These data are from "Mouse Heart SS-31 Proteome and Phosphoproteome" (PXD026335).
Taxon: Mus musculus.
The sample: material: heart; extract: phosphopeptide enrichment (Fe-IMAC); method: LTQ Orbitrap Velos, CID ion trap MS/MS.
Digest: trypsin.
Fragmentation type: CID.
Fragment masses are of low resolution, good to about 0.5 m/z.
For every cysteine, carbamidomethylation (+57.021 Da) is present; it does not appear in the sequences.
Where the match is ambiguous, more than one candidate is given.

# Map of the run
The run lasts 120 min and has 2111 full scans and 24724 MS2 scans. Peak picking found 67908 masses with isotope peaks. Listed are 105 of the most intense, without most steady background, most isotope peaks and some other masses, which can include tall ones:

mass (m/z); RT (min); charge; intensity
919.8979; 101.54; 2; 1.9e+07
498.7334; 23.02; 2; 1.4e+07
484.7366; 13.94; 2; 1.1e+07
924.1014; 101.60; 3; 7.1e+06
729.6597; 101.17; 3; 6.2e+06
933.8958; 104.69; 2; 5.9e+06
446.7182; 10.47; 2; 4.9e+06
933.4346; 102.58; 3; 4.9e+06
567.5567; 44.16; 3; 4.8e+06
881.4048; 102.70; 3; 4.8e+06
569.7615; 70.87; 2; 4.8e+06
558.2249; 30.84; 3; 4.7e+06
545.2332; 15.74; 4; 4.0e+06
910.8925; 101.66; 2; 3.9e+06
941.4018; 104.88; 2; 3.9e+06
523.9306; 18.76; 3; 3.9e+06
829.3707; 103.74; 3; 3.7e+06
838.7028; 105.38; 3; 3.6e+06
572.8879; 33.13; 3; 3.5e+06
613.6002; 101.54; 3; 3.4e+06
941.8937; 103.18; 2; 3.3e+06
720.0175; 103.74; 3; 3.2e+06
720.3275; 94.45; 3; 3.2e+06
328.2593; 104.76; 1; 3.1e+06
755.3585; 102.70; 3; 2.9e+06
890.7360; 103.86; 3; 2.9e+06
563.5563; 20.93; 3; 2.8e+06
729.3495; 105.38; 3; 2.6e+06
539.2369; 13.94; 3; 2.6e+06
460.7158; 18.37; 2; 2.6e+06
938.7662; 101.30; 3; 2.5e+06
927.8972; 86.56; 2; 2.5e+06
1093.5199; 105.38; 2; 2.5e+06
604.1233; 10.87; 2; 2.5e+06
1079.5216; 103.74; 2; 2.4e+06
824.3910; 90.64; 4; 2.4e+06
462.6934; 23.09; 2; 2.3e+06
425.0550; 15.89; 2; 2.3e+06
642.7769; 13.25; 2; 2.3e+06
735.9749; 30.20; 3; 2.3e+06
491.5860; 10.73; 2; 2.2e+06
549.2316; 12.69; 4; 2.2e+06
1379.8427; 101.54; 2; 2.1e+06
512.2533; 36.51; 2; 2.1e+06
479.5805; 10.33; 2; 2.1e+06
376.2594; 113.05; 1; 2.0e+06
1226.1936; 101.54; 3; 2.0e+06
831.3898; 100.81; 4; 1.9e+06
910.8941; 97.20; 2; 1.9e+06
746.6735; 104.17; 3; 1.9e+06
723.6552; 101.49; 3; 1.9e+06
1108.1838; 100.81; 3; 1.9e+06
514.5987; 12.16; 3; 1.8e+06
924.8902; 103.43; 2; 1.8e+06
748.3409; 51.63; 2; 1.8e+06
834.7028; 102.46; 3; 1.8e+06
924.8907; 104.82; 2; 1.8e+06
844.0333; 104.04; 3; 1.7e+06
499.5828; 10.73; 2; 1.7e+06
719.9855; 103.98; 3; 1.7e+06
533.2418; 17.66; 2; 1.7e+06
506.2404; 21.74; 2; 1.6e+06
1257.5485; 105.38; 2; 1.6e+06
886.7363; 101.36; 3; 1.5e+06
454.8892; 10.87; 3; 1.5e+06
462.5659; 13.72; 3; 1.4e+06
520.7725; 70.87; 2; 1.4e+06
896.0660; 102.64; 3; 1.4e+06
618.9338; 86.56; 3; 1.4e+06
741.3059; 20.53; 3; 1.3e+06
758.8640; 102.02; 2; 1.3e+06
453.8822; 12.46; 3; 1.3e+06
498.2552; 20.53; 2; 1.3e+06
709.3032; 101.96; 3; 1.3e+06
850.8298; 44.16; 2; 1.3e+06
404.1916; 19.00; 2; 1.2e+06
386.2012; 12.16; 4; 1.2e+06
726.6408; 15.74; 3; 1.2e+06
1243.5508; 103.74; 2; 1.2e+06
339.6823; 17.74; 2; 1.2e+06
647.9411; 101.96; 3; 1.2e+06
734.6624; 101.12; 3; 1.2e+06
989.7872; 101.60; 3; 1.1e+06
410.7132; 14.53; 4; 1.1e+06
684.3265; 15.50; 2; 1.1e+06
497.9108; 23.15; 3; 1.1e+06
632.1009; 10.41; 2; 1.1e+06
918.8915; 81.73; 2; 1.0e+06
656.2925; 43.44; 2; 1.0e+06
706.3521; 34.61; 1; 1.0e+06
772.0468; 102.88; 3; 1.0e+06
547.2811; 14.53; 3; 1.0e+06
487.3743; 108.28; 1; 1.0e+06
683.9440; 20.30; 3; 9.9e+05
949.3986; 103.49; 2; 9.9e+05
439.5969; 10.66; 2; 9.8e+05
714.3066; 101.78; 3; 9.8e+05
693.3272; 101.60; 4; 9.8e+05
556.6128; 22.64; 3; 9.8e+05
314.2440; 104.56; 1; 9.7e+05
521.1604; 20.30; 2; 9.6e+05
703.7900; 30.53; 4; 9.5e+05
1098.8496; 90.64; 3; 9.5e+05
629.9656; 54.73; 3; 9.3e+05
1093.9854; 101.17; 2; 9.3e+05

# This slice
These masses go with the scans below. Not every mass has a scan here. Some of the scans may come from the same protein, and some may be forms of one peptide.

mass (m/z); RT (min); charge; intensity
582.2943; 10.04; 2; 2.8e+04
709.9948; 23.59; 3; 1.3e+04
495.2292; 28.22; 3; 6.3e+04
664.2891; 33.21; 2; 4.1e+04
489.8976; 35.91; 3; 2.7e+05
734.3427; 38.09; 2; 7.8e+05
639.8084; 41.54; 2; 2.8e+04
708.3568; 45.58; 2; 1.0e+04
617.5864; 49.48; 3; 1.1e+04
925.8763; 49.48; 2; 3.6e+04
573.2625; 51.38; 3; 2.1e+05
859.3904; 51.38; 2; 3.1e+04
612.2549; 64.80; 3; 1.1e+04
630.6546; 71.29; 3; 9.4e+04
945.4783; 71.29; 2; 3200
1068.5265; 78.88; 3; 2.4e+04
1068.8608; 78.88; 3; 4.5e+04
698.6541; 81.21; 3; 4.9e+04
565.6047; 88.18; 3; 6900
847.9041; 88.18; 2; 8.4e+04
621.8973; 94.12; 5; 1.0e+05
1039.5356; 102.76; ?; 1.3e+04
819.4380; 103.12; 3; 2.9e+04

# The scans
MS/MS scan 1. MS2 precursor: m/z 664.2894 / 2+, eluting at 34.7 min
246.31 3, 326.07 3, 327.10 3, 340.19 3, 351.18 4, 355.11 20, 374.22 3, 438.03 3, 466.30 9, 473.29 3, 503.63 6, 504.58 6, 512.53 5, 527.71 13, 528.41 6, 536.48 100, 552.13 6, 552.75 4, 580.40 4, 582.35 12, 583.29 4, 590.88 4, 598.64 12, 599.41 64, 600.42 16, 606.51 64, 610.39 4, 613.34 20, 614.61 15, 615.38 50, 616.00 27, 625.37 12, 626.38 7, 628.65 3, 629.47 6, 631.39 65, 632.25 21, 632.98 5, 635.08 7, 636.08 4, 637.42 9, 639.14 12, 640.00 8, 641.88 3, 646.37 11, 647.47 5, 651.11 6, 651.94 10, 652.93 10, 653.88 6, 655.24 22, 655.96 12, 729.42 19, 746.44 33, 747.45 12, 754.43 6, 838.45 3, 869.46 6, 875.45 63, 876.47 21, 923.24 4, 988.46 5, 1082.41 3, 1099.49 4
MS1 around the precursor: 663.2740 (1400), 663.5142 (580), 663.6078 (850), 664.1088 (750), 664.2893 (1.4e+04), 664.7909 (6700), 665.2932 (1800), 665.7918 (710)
Call: AS(+79.97)TIEM(+15.99)PQQAR
Posterior probability: 60%
Not ruled out: AST(+79.97)IEM(+15.99)PQQAR - 35%
The site of the modification is ambiguous.
Source protein: Phospholamban (Pln, P61014)
Assignments (best match): 246.31 (y2); 340.19 (b3); 374.22 (y3); 536.48 (y9-H2O²⁺); 582.35 (b5 or y5-NH3); 599.41 (y5); 600.42 (y5 13C); 615.38 (p-H3PO4²⁺); 631.39 (b6-H3PO4); 632.25 (b6-H3PO4 13C); 655.24 (p-H2O²⁺); 729.42 (y6-NH3 or b6); 746.44 (y6); 747.45 (y6 13C); 875.45 (y7); 876.47 (y7 13C); 988.46 (y8); 1082.41 (b9)

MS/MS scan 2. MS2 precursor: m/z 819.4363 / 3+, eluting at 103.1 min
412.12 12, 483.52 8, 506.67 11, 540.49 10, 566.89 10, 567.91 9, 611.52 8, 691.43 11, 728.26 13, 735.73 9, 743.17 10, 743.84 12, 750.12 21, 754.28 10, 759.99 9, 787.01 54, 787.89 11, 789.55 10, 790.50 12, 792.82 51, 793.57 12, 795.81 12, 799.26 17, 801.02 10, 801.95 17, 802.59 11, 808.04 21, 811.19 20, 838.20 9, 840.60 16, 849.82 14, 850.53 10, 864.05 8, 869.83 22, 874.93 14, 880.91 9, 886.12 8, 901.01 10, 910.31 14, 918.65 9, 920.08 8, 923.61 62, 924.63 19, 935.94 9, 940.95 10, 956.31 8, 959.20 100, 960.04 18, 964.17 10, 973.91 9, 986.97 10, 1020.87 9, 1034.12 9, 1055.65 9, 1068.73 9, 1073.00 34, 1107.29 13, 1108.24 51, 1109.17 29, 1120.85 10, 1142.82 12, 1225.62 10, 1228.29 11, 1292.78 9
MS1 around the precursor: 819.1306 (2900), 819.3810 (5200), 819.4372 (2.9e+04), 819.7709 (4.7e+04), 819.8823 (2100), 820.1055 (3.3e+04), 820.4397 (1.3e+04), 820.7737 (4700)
Call: LQANLAFDPAALLPGAS(+79.97)PKSPGLK
Posterior probability: 45%
Not ruled out: LQANLAFDPAALLPGASPKS(+79.97)PGLK - 45%
The site of the modification is ambiguous.
Source protein: CapZ-interacting protein (Rcsd1, Q3UZA1)
Assignments (best match): 540.49 (b5); 611.52 (b6 or y6-H2O); 743.84 (y15²⁺ or y16-H3PO4²⁺); 787.01 (p-H3PO4³⁺); 792.82 (y16²⁺); 849.82 (y17²⁺); 923.61 (y18²⁺ or y10-H3PO4); 959.20 (y19²⁺); 1073.00 (y21²⁺); 1108.24 (y22²⁺); 1225.62 (b12)

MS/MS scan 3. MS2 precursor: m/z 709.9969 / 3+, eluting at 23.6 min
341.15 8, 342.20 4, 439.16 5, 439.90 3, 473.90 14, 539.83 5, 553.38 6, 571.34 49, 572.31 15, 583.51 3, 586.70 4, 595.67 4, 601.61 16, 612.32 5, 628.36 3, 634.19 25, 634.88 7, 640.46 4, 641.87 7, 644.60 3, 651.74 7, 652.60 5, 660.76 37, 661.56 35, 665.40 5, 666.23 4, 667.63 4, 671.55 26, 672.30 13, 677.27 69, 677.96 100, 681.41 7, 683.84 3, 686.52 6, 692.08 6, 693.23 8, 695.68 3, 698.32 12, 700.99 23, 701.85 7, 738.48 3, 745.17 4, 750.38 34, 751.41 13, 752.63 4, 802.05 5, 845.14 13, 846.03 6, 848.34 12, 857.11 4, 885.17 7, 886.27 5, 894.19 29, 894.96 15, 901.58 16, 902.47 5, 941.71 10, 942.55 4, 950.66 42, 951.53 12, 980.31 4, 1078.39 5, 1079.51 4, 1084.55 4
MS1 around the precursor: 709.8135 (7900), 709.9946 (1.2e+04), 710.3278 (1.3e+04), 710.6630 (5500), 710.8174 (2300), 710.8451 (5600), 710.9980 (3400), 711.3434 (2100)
Call: VELGQNGEEKS(+79.97)PSGASHPPK
Posterior probability: 90%
Not ruled out: VELGQNGEEKSPS(+79.97)GASHPPK - 5%
The site of the modification is ambiguous.
Source protein: CapZ-interacting protein (Rcsd1, Q3UZA1)
Assignments (best match): 341.15 (y3); 473.90 (y10-H3PO4²⁺); 586.70 (y11²⁺); 634.19 (y18³⁺); 677.27 (p-H3PO4³⁺); 693.23 (y7); 698.32 (b7); 845.14 (y17-H3PO4²⁺ or b17-H3PO4²⁺); 901.58 (y18-H3PO4²⁺); 950.66 (y18²⁺); 1084.55 (b10)

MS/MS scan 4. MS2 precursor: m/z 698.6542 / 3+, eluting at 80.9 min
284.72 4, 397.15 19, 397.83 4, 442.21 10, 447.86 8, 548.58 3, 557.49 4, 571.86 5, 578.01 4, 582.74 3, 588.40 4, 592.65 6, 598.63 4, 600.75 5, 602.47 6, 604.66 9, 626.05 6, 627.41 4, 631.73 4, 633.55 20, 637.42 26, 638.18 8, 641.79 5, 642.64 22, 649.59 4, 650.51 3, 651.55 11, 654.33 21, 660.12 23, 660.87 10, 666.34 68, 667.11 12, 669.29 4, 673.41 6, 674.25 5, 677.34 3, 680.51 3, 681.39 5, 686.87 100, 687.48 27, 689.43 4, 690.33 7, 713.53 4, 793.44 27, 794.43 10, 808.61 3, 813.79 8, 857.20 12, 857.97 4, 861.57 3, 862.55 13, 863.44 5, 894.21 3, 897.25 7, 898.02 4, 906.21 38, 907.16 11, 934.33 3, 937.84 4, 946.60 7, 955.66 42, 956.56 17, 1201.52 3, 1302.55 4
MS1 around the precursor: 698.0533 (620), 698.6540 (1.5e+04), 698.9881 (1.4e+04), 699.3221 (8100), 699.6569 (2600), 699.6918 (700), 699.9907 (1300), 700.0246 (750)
Call: AIVSPFHS(+79.97)PPSTPSS(+79.97)PGIR
Posterior probability: 50%
Not ruled out: AIVS(+79.97)PFHSPPSTPSS(+79.97)PGIR - 40%; AIVSPFHS(+79.97)PPSTPS(+79.97)SPGIR - 5%; AIVS(+79.97)PFHSPPSTPS(+79.97)SPGIR - 5%
The site of the modification is ambiguous.
Source protein: CapZ-interacting protein (Rcsd1, Q3UZA1)
Assignments (best match): 397.15 (y7²⁺); 442.21 (y4); 447.86 (y8²⁺); 557.49 (b10²⁺); 588.40 (y11²⁺); 600.75 (b11²⁺); 602.47 (b12-H3PO4²⁺); 604.66 (y16³⁺ or y17-H3PO4³⁺); 637.42 (y17³⁺); 642.64 (b12-H2O²⁺ or y18-H3PO4³⁺); 651.55 (b12²⁺); 666.34 (p-H3PO4³⁺); 793.44 (y7); 794.43 (y7 13C); 857.20 (y16-H3PO4²⁺); 862.55 (y15²⁺); 906.21 (y16²⁺); 955.66 (y17²⁺)

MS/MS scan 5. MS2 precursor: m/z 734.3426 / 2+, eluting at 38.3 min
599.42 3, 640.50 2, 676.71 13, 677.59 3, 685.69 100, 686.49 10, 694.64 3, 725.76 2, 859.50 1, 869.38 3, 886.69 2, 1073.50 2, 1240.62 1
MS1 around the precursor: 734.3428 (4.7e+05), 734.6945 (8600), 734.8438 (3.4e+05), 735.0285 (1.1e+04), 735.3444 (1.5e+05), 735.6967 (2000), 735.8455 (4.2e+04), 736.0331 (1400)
Call: RAS(+79.97)TIEMPQQAR
Posterior probability: 80%
Not ruled out: RAST(+79.97)IEMPQQAR - 5%
The site of the modification is ambiguous.
Source protein: Phospholamban (Pln, P61014)
Assignments (best match): 599.42 (y5); 640.50 (b6-H3PO4); 685.69 (p-H3PO4²⁺); 859.50 (y7); 869.38 (b7); 1240.62 (y10)

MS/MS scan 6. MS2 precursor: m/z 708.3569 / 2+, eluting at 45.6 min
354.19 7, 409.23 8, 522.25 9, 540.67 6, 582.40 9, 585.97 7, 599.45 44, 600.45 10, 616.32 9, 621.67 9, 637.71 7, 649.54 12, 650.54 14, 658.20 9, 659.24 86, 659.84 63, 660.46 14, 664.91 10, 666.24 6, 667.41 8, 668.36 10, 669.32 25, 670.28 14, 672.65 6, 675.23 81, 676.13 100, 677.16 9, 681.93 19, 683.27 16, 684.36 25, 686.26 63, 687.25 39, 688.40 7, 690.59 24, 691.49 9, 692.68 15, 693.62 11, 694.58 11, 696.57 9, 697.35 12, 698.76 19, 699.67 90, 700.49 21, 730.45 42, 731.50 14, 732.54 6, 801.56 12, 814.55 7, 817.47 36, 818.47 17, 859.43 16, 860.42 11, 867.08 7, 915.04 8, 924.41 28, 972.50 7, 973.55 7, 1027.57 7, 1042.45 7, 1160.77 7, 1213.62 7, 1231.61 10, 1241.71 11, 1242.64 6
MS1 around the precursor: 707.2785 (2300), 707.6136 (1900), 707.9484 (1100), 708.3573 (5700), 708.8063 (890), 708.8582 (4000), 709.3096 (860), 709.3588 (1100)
Call: (+27.99)-RASTIEMPQQAR
Posterior probability: 80%
Not ruled out: something unlisted - 20%
Source protein: Phospholamban (Pln, P61014), if the peptide is right
Assignments: 582.40 (y5-NH3); 585.97 (b10²⁺); 599.45 (y5); 600.45 (y5 13C); 616.32 (y11²⁺); 668.36 (b6-H2O); 669.32 (b6-NH3); 670.28 (b6-NH3 13C); 686.26 (b6); 699.67 (p-H2O²⁺); 730.45 (y6); 731.50 (y6 13C); 817.47 (b7); 818.47 (b7 13C); 859.43 (y7); 860.42 (y7 13C); 972.50 (y8); 1042.45 (b9); 1160.77 (y10); 1231.61 (y11); 1241.71 (b11); 1242.64 (b11 13C)

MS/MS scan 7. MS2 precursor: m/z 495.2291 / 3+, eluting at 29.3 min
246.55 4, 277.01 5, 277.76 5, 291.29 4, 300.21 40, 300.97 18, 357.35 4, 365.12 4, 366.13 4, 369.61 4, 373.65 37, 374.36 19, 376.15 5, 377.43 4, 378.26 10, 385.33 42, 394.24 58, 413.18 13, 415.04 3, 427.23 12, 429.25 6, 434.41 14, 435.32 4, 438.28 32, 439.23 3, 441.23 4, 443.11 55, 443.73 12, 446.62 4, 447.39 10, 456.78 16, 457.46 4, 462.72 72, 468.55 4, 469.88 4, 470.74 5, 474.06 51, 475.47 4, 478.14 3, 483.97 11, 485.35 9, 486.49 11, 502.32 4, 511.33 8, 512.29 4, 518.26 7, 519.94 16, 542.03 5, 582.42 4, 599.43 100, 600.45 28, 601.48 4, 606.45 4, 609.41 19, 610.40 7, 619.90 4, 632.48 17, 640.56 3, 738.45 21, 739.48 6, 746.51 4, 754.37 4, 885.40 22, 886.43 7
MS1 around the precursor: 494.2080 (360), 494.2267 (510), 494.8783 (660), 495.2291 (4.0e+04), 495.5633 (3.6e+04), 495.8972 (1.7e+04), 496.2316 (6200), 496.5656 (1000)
Call: RAS(+79.97)TIEM(+15.99)PQQAR
Posterior probability: 80%
Not ruled out: RAST(+79.97)IEM(+15.99)PQQAR - 20%
The site of the modification is ambiguous.
Source protein: Phospholamban (Pln, P61014)
Assignments (best match): 300.21 (y5²⁺); 373.65 (y6²⁺); 374.36 (y3); 378.26 (b3-NH3); 394.24 (b7-H3PO4²⁺); 434.41 (b7-H2O²⁺); 438.28 (y7²⁺); 443.11 (b8-H3PO4²⁺ or b7²⁺); 462.72 (p-H3PO4³⁺); 485.35 (y4-NH3); 502.32 (y4); 511.33 (b5-H3PO4); 582.42 (y5-NH3); 599.43 (y5); 600.45 (y5 13C); 606.45 (b11-H3PO4²⁺); 609.41 (b5); 610.40 (b5 13C); 738.45 (b6); 739.48 (b6 13C); 746.51 (y6); 885.40 (b7); 886.43 (b7 13C)

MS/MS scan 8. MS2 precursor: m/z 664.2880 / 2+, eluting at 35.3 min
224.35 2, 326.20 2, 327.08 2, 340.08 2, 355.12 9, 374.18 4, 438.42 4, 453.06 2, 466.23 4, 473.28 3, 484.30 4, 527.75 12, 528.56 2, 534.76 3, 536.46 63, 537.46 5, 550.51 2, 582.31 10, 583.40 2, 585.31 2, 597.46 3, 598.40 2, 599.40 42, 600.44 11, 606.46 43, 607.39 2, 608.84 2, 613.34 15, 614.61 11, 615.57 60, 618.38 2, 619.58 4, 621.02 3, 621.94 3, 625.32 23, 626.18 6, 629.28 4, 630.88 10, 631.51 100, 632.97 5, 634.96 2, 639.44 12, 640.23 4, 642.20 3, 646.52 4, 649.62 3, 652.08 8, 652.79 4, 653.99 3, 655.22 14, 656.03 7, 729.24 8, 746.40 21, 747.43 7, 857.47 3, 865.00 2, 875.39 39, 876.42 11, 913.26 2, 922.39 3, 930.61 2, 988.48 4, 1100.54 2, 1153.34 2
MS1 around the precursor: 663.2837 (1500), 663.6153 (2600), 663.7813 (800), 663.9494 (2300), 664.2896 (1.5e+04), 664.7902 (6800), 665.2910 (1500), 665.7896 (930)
Call: AST(+79.97)IEM(+15.99)PQQAR
Posterior probability: 55%
Not ruled out: AS(+79.97)TIEM(+15.99)PQQAR - 45%
The site of the modification is ambiguous.
Source protein: Phospholamban (Pln, P61014)
Assignments (best match): 340.08 (b3); 355.12 (b4-H3PO4); 374.18 (y3); 438.42 (y7²⁺); 453.06 (b4); 536.46 (y9-H3PO4²⁺); 582.31 (b5 or y5-NH3); 599.40 (y5); 600.44 (y5 13C); 615.57 (p-H3PO4²⁺); 655.22 (p-H2O²⁺); 729.24 (b6); 746.40 (y6); 747.43 (y6 13C); 857.47 (y7-H2O); 875.39 (y7); 876.42 (y7 13C); 988.48 (y8); 1153.34 (b10)

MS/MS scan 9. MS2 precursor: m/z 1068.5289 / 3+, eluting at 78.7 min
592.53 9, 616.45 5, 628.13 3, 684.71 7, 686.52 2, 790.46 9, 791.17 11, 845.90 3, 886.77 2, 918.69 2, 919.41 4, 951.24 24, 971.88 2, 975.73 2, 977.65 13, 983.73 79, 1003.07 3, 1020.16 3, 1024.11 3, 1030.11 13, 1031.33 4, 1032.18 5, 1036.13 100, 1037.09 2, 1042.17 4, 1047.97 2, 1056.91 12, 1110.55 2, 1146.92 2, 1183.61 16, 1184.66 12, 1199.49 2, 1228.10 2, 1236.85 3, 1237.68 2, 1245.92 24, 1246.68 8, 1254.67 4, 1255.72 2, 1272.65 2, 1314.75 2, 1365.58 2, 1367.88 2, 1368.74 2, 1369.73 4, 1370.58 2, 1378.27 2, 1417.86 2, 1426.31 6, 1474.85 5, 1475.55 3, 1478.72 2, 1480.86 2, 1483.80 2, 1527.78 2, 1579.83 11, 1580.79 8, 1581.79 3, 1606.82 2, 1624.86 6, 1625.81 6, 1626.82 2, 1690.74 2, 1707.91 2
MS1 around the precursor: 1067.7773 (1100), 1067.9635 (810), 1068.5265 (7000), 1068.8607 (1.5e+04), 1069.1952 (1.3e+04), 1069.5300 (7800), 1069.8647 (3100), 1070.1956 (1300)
Call: unknown

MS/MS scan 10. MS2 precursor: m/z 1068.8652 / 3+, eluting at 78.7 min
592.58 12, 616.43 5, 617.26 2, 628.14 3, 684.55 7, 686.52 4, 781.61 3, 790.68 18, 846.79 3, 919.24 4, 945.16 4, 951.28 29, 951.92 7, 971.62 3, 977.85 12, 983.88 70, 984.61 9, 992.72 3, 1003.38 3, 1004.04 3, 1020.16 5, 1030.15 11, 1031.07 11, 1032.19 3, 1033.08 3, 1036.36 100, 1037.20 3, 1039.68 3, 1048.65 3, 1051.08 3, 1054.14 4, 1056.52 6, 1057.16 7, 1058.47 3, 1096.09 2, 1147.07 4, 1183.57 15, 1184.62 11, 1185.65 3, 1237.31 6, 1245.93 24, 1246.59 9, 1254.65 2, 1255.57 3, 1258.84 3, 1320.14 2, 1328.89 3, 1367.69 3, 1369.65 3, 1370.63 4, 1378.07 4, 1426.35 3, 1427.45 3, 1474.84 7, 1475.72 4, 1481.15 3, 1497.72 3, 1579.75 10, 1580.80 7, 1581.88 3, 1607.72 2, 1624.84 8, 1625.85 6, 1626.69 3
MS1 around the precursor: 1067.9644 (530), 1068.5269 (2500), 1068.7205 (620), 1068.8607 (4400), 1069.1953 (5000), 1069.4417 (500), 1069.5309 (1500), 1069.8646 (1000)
Call: unknown

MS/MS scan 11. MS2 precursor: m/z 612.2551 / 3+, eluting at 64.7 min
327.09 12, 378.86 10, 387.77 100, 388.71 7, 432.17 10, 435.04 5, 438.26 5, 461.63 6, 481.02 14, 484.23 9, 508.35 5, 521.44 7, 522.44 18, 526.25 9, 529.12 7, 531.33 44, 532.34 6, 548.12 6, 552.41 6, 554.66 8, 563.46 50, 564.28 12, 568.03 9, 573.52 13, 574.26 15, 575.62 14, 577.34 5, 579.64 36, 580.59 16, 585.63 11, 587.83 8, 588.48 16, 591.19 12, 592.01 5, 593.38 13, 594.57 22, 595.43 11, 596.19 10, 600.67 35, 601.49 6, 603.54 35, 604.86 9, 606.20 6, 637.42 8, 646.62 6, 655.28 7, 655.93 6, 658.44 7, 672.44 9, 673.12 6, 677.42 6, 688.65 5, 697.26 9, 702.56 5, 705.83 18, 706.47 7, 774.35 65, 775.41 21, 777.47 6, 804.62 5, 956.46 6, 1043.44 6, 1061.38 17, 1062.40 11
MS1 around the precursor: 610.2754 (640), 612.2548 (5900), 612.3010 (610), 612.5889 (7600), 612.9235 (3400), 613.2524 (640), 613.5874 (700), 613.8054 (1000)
Call: AS(+79.97)SVTTFTGEPNMCPR
Posterior probability: 60%
Not ruled out: ASS(+79.97)VTTFTGEPNMCPR - 35%
The site of the modification is ambiguous.
Source protein: Cysteine-rich protein 2 (Crip2, Q9DCT8)
Assignments (best match): 327.09 (b4-H3PO4); 387.77 (y6²⁺ or b7²⁺); 432.17 (y3); 438.26 (b8²⁺); 481.02 (y8²⁺); 522.44 (b10-H2O²⁺ or y9-H2O²⁺); 526.25 (b5); 531.33 (y9²⁺ or b10²⁺); 563.46 (y4); 564.28 (y4 13C); 579.64 (p-H3PO4³⁺); 587.83 (b12-H3PO4²⁺); 604.86 (y10²⁺); 655.28 (y11²⁺); 677.42 (y5); 702.56 (b13²⁺); 705.83 (y12²⁺); 774.35 (y6 or b7); 777.47 (b8-H3PO4); 1061.38 (y9 or b10)

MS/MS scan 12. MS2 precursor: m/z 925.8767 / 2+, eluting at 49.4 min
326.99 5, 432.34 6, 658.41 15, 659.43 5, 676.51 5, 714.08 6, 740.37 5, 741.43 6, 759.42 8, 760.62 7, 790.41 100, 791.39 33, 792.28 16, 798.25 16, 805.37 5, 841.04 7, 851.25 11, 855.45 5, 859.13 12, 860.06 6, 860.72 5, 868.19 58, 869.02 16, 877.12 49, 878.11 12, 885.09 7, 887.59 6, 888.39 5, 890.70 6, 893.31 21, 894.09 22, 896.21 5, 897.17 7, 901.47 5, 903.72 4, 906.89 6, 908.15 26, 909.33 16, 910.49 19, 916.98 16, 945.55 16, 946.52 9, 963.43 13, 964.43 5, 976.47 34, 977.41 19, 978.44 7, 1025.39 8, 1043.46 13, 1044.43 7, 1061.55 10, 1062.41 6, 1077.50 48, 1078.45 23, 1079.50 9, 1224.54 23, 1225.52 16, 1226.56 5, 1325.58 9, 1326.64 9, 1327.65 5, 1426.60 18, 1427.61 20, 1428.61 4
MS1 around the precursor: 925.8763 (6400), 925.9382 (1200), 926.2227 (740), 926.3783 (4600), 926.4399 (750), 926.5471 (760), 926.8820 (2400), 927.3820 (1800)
Call: AS(+79.97)SVTTFTGEPNM(+15.99)CPR
Posterior probability: 55%
Not ruled out: ASS(+79.97)VTTFTGEPNM(+15.99)CPR - 40%
The site of the modification is ambiguous.
Source protein: Cysteine-rich protein 2 (Crip2, Q9DCT8)
Assignments (best match): 432.34 (y3); 676.51 (b7-H3PO4); 714.08 (y12²⁺); 790.41 (y6); 791.39 (y6 13C); 877.12 (p-H3PO4²⁺); 901.47 (y7-H2O); 916.98 (p-H2O²⁺); 963.43 (b10-H3PO4); 964.43 (b10-H3PO4 13C); 976.47 (y8); 977.41 (y8 13C); 1043.46 (b10-H2O); 1044.43 (b10-H2O 13C); 1061.55 (b10); 1062.41 (b10 13C); 1077.50 (y9); 1078.45 (y9 13C); 1224.54 (y10); 1225.52 (y10 13C); 1325.58 (y11); 1326.64 (y11 13C); 1426.60 (y12); 1427.61 (y12 13C)

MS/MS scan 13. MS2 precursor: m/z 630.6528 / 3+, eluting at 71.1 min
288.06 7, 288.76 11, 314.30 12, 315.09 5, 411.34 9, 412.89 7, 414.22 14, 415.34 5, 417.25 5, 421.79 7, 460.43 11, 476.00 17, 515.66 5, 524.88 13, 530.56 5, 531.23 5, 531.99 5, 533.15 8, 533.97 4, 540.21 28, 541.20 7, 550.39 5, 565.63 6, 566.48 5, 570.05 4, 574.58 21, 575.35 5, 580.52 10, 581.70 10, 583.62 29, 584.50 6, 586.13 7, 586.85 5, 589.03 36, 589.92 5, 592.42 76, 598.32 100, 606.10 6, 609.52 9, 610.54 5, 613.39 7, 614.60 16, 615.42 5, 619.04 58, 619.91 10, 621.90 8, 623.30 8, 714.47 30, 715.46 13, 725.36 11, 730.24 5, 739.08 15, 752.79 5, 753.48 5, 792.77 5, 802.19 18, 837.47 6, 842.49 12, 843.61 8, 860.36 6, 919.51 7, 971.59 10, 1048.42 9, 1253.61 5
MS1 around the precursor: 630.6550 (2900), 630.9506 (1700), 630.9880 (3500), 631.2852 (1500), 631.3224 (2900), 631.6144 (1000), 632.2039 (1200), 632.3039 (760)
Call: LGSRPS(+79.97)IQEQSPLELR
Posterior probability: 90%
Not ruled out: LGS(+79.97)RPSIQEQSPLELR - 5%
The site of the modification is ambiguous.
Source protein: Xin actin-binding repeat-containing protein 1 (Xirp1, O70373)
Assignments (best match): 314.30 (y5²⁺); 411.34 (b8-H3PO4²⁺); 414.22 (b4); 415.34 (b4 13C); 417.25 (y3); 460.43 (b8²⁺); 476.00 (b9-H3PO4²⁺); 524.88 (b9²⁺); 550.39 (y9²⁺); 583.62 (b11-H3PO4²⁺); 589.03 (b10²⁺); 598.32 (p-H3PO4³⁺); 609.52 (y5-H2O); 623.30 (b11-H2O²⁺); 714.47 (y6); 715.46 (y6 13C); 739.08 (y12²⁺); 752.79 (b14-H3PO4²⁺); 802.19 (b14²⁺); 842.49 (y7); 843.61 (y7 13C); 860.36 (y14²⁺); 919.51 (b8); 971.59 (y8); 1048.42 (b9)

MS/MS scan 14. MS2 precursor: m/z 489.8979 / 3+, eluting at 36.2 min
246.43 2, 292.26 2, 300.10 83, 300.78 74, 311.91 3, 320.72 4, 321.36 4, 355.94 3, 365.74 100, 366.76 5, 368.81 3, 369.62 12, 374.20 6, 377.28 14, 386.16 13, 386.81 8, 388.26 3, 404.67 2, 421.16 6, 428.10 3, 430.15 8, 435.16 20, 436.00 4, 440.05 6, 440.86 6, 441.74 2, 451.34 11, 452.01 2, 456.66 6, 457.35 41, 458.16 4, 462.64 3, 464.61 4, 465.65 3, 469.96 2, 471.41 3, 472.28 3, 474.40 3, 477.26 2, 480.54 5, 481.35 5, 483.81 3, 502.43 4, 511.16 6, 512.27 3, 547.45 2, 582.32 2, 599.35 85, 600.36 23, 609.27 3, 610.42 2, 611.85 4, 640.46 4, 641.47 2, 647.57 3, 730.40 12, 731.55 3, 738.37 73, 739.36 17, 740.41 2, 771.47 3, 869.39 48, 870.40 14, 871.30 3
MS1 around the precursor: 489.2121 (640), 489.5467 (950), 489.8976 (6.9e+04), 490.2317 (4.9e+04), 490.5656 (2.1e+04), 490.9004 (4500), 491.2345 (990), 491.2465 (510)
Call: RAS(+79.97)TIEMPQQAR
Posterior probability: 65%
Not ruled out: RAST(+79.97)IEMPQQAR - 30%
The site of the modification is ambiguous.
Source protein: Phospholamban (Pln, P61014)
Assignments (best match): 300.10 (y5²⁺); 320.72 (b6-H3PO4²⁺); 365.74 (y6²⁺); 369.62 (b6²⁺); 374.20 (y3); 386.16 (b7-H3PO4²⁺); 430.15 (y7²⁺); 435.16 (b7²⁺); 457.35 (p-H3PO4³⁺); 582.32 (y5-NH3); 599.35 (y5); 600.36 (y5 13C); 609.27 (b5); 640.46 (b6-H3PO4); 641.47 (b6-H3PO4 13C); 730.40 (y6); 731.55 (y6 13C); 738.37 (b6); 739.36 (b6 13C); 771.47 (b7-H3PO4); 869.39 (b7); 870.40 (b7 13C)

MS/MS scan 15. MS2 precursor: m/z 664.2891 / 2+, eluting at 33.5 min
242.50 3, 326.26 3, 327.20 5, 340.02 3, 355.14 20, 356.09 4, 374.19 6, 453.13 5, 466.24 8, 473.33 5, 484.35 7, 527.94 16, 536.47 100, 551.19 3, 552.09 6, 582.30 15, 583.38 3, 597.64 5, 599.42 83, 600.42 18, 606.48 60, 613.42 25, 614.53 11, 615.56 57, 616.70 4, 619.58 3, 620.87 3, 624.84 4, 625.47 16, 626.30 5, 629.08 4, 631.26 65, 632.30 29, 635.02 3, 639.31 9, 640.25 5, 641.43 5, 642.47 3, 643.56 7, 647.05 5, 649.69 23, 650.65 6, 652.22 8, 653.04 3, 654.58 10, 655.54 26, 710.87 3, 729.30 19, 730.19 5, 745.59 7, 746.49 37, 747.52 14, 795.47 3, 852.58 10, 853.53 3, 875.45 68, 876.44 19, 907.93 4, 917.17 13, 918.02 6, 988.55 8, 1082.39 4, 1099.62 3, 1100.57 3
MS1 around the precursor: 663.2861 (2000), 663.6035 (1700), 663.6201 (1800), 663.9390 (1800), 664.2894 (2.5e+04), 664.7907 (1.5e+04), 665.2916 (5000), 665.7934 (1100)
Call: AS(+79.97)TIEM(+15.99)PQQAR
Posterior probability: 65%
Not ruled out: AST(+79.97)IEM(+15.99)PQQAR - 35%
The site of the modification is ambiguous.
Source protein: Phospholamban (Pln, P61014)
Assignments (best match): 340.02 (b3); 355.14 (b4-H3PO4); 356.09 (b4-H3PO4 13C); 374.19 (y3); 453.13 (b4); 536.47 (y9-H2O²⁺); 582.30 (b5); 583.38 (b5 13C); 599.42 (y5); 600.42 (y5 13C); 615.56 (p-H3PO4²⁺); 631.26 (b6-H3PO4); 632.30 (b6-H3PO4 13C); 655.54 (p-H2O²⁺); 729.30 (b6); 730.19 (b6 13C); 746.49 (y6); 747.52 (y6 13C); 875.45 (y7); 876.44 (y7 13C); 988.55 (y8); 1082.39 (b9)

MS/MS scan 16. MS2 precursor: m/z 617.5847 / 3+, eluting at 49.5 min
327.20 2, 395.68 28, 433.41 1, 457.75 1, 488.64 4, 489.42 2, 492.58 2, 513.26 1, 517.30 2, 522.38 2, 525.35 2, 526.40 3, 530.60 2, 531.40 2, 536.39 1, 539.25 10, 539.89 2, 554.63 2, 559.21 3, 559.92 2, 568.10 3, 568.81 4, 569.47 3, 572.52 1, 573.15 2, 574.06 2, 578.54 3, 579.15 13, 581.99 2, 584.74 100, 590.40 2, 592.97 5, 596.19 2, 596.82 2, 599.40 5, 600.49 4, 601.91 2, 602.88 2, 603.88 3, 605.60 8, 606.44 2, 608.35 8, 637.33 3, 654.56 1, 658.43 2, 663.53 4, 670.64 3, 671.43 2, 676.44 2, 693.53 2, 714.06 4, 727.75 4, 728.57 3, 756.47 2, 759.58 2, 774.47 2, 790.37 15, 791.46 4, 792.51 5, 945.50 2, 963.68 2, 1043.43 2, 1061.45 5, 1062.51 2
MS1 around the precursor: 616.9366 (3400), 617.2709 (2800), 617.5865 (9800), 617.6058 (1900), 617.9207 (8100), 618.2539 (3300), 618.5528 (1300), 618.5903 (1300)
Call: AS(+79.97)SVTTFTGEPNM(+15.99)CPR
Posterior probability: 45%
Not ruled out: ASS(+79.97)VTTFTGEPNM(+15.99)CPR - 40%; ASSVT(+79.97)TFTGEPNM(+15.99)CPR - 5%
The site of the modification is ambiguous.
Source protein: Cysteine-rich protein 2 (Crip2, Q9DCT8)
Assignments (best match): 327.20 (b4-H3PO4); 395.68 (y6²⁺); 488.64 (y8²⁺); 526.40 (b5); 539.25 (y9²⁺); 579.15 (y4); 584.74 (p-H3PO4³⁺); 663.53 (y11²⁺); 676.44 (b7-H3PO4); 714.06 (y12²⁺); 774.47 (b7); 790.37 (y6 or b14²⁺); 1061.45 (b10); 1062.51 (b10 13C)

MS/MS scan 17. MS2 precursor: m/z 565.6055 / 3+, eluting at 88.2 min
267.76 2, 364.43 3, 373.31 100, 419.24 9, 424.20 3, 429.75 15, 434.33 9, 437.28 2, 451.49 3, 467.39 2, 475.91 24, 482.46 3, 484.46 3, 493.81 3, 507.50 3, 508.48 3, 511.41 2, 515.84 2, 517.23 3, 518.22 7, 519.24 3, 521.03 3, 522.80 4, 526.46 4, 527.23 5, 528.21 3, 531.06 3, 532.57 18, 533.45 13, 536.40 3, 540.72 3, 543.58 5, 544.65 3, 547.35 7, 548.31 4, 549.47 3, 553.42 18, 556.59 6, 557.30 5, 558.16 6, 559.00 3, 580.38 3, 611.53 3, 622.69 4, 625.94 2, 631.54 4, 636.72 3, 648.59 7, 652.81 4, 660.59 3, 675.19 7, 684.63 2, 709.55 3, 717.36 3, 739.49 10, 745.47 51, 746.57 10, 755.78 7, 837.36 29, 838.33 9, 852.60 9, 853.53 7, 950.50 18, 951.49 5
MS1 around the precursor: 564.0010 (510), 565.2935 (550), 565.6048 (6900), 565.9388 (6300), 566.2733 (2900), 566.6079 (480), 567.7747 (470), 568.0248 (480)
Call: GIS(+79.97)LEEGALPDVSATR
Posterior probability: 99%
Not ruled out: none close
Source protein: Xin actin-binding repeat-containing protein 1 (Xirp1, O70373)
Assignments: 373.31 (y7²⁺); 419.24 (b8²⁺); 429.75 (y8²⁺); 434.33 (y4); 475.91 (b9²⁺); 493.81 (y10²⁺); 580.38 (b5); 625.94 (b13-H3PO4²⁺); 739.49 (b8-H3PO4); 745.47 (y7); 746.57 (y7 13C); 837.36 (b8); 838.33 (b8 13C); 852.60 (b9-H3PO4); 950.50 (b9); 951.49 (b9 13C)

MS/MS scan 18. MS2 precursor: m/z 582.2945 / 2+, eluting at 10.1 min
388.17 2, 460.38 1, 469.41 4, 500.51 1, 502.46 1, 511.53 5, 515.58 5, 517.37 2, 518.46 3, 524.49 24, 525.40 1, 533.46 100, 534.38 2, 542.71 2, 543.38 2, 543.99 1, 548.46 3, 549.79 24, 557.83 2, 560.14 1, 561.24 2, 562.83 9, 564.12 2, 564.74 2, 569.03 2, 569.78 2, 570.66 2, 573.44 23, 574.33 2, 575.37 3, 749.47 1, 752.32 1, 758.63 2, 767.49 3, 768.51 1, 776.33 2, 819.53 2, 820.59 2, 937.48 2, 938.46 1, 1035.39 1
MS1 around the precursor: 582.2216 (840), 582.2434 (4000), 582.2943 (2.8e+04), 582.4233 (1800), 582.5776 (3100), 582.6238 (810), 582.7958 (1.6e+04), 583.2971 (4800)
Call: KTS(+79.97)GPPKGPSK
Posterior probability: 60%
Not ruled out: KT(+79.97)SGPPKGPSK - 25%
The site of the modification is ambiguous.
Source protein: Cysteine-rich protein 2 (Crip2, Q9DCT8)
Assignments (best match): 388.17 (y4); 469.41 (y10-H3PO4²⁺); 518.46 (y10²⁺); 533.46 (p-H3PO4²⁺); 573.44 (p-H2O²⁺); 767.49 (y8); 768.51 (y8 13C); 937.48 (y10-H3PO4)

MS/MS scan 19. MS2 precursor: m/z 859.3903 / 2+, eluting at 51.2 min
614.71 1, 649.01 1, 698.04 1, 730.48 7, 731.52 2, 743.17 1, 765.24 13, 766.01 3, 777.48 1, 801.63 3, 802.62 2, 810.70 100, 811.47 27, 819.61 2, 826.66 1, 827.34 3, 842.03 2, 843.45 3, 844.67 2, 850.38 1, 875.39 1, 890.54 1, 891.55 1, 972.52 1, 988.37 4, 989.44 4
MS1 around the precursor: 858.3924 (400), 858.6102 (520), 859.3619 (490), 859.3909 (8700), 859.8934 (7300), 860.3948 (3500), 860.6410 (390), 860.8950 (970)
Call: YCS(+79.97)RVEIPSGQVSR
Posterior probability: 90%
Not ruled out: none close
Source protein: Xin actin-binding repeat-containing protein 1 (Xirp1, O70373)
Assignments: 730.48 (y7); 731.52 (y7 13C); 777.48 (b6-H3PO4); 810.70 (p-H3PO4²⁺); 843.45 (y8); 988.37 (b7)

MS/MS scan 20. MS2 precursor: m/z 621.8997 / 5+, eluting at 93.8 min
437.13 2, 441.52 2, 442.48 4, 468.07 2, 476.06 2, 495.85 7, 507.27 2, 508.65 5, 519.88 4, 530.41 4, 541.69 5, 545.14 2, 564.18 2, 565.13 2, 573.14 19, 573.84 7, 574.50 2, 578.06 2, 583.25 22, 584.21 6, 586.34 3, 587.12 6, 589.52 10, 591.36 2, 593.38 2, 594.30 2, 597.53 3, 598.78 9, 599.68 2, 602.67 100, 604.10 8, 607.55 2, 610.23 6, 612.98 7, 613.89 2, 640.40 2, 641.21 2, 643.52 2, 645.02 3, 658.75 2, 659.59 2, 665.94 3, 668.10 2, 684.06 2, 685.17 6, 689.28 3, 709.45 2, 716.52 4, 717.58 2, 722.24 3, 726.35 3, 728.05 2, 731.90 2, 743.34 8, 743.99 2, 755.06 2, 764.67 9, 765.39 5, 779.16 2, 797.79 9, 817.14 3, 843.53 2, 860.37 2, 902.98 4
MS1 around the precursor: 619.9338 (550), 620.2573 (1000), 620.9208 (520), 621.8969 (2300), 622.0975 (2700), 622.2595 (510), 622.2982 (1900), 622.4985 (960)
Call: unassigned

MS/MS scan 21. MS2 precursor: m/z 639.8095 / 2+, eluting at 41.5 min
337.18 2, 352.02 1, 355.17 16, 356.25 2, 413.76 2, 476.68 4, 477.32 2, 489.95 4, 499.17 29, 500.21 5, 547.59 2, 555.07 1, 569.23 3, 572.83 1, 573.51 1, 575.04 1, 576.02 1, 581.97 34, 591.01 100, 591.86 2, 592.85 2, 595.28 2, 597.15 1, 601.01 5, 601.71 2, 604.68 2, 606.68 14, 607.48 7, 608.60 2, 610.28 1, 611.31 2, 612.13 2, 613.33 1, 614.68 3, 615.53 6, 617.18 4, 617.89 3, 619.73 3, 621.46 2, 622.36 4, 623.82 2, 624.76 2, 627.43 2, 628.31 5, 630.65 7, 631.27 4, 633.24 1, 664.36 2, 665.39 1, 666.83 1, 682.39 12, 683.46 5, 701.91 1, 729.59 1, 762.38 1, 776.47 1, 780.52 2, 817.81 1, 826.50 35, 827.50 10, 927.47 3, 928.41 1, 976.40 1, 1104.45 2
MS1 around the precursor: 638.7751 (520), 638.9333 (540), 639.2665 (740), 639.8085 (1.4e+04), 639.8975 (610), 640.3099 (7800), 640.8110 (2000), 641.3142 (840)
Call: ALS(+79.97)TPTEPVQR
Posterior probability: 98%
Not ruled out: none close
Source protein: Proteasome subunit beta type-10 (Psmb10, O35955)
Assignments: 355.17 (b4-H3PO4); 356.25 (b4-H3PO4 13C); 499.17 (y4); 500.21 (y4 13C); 591.01 (p-H3PO4²⁺); 628.31 (y5); 682.39 (b7-H3PO4); 683.46 (b7-H3PO4 13C); 826.50 (y7); 827.50 (y7 13C); 927.47 (y8); 928.41 (y8 13C)

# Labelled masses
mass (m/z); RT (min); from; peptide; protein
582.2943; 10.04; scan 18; KTS(+79.97)GPPKGPSK (site uncertain); Crip2
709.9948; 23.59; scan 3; VELGQNGEEKS(+79.97)PSGASHPPK (site uncertain); Rcsd1
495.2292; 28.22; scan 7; RAS(+79.97)TIEM(+15.99)PQQAR (site uncertain); Pln
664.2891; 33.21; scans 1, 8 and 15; AS(+79.97)TIEM(+15.99)PQQAR (site uncertain); Pln
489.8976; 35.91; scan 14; RAS(+79.97)TIEMPQQAR (site uncertain); Pln
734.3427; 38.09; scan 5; RAS(+79.97)TIEMPQQAR (site uncertain); Pln
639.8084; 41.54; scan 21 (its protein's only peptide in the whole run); ALS(+79.97)TPTEPVQR; Psmb10 (rests on one peptide)
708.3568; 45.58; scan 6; (+27.99)-RASTIEMPQQAR (uncertain); Pln, if the peptide is right
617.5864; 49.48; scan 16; AS(+79.97)SVTTFTGEPNM(+15.99)CPR (site uncertain); Crip2
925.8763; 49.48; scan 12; AS(+79.97)SVTTFTGEPNM(+15.99)CPR (site uncertain); Crip2
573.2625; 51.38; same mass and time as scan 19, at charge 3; YCS(+79.97)RVEIPSGQVSR; Xirp1
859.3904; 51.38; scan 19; YCS(+79.97)RVEIPSGQVSR; Xirp1
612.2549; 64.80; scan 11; AS(+79.97)SVTTFTGEPNMCPR (site uncertain); Crip2
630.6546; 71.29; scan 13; LGSRPS(+79.97)IQEQSPLELR (site uncertain); Xirp1
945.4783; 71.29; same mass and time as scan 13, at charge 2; LGSRPS(+79.97)IQEQSPLELR (site uncertain); Xirp1
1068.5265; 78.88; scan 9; unlabelled; -
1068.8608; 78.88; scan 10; unlabelled; -
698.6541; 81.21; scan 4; AIVSPFHS(+79.97)PPSTPSS(+79.97)PGIR (site uncertain); Rcsd1
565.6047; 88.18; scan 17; GIS(+79.97)LEEGALPDVSATR; Xirp1
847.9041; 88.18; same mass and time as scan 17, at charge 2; GIS(+79.97)LEEGALPDVSATR; Xirp1
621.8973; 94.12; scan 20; unlabelled; -
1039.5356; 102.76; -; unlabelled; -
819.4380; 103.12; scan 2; LQANLAFDPAALLPGAS(+79.97)PKSPGLK (site uncertain); Rcsd1

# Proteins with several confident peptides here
- Scans 1, 5, 7, 8, 14 and 15: 2 peptides of Phospholamban (Pln, P61014). These scans cover residues 14-25 of its 52 residues. Scan 6 may belong here too.
- Scans 2, 3 and 4: 3 peptides of CapZ-interacting protein (Rcsd1, Q3UZA1). These scans cover residues 58-77 and 89-131 of its 412 residues.
- Scans 11, 12, 16 and 18: 2 peptides of Cysteine-rich protein 2 (Crip2, Q9DCT8). These scans cover residues 102-128 of its 208 residues.
- Scans 13, 17 and 19: 3 peptides of Xin actin-binding repeat-containing protein 1 (Xirp1, O70373). These scans cover residues 203-218, 293-308 and 686-699 of its 1129 residues.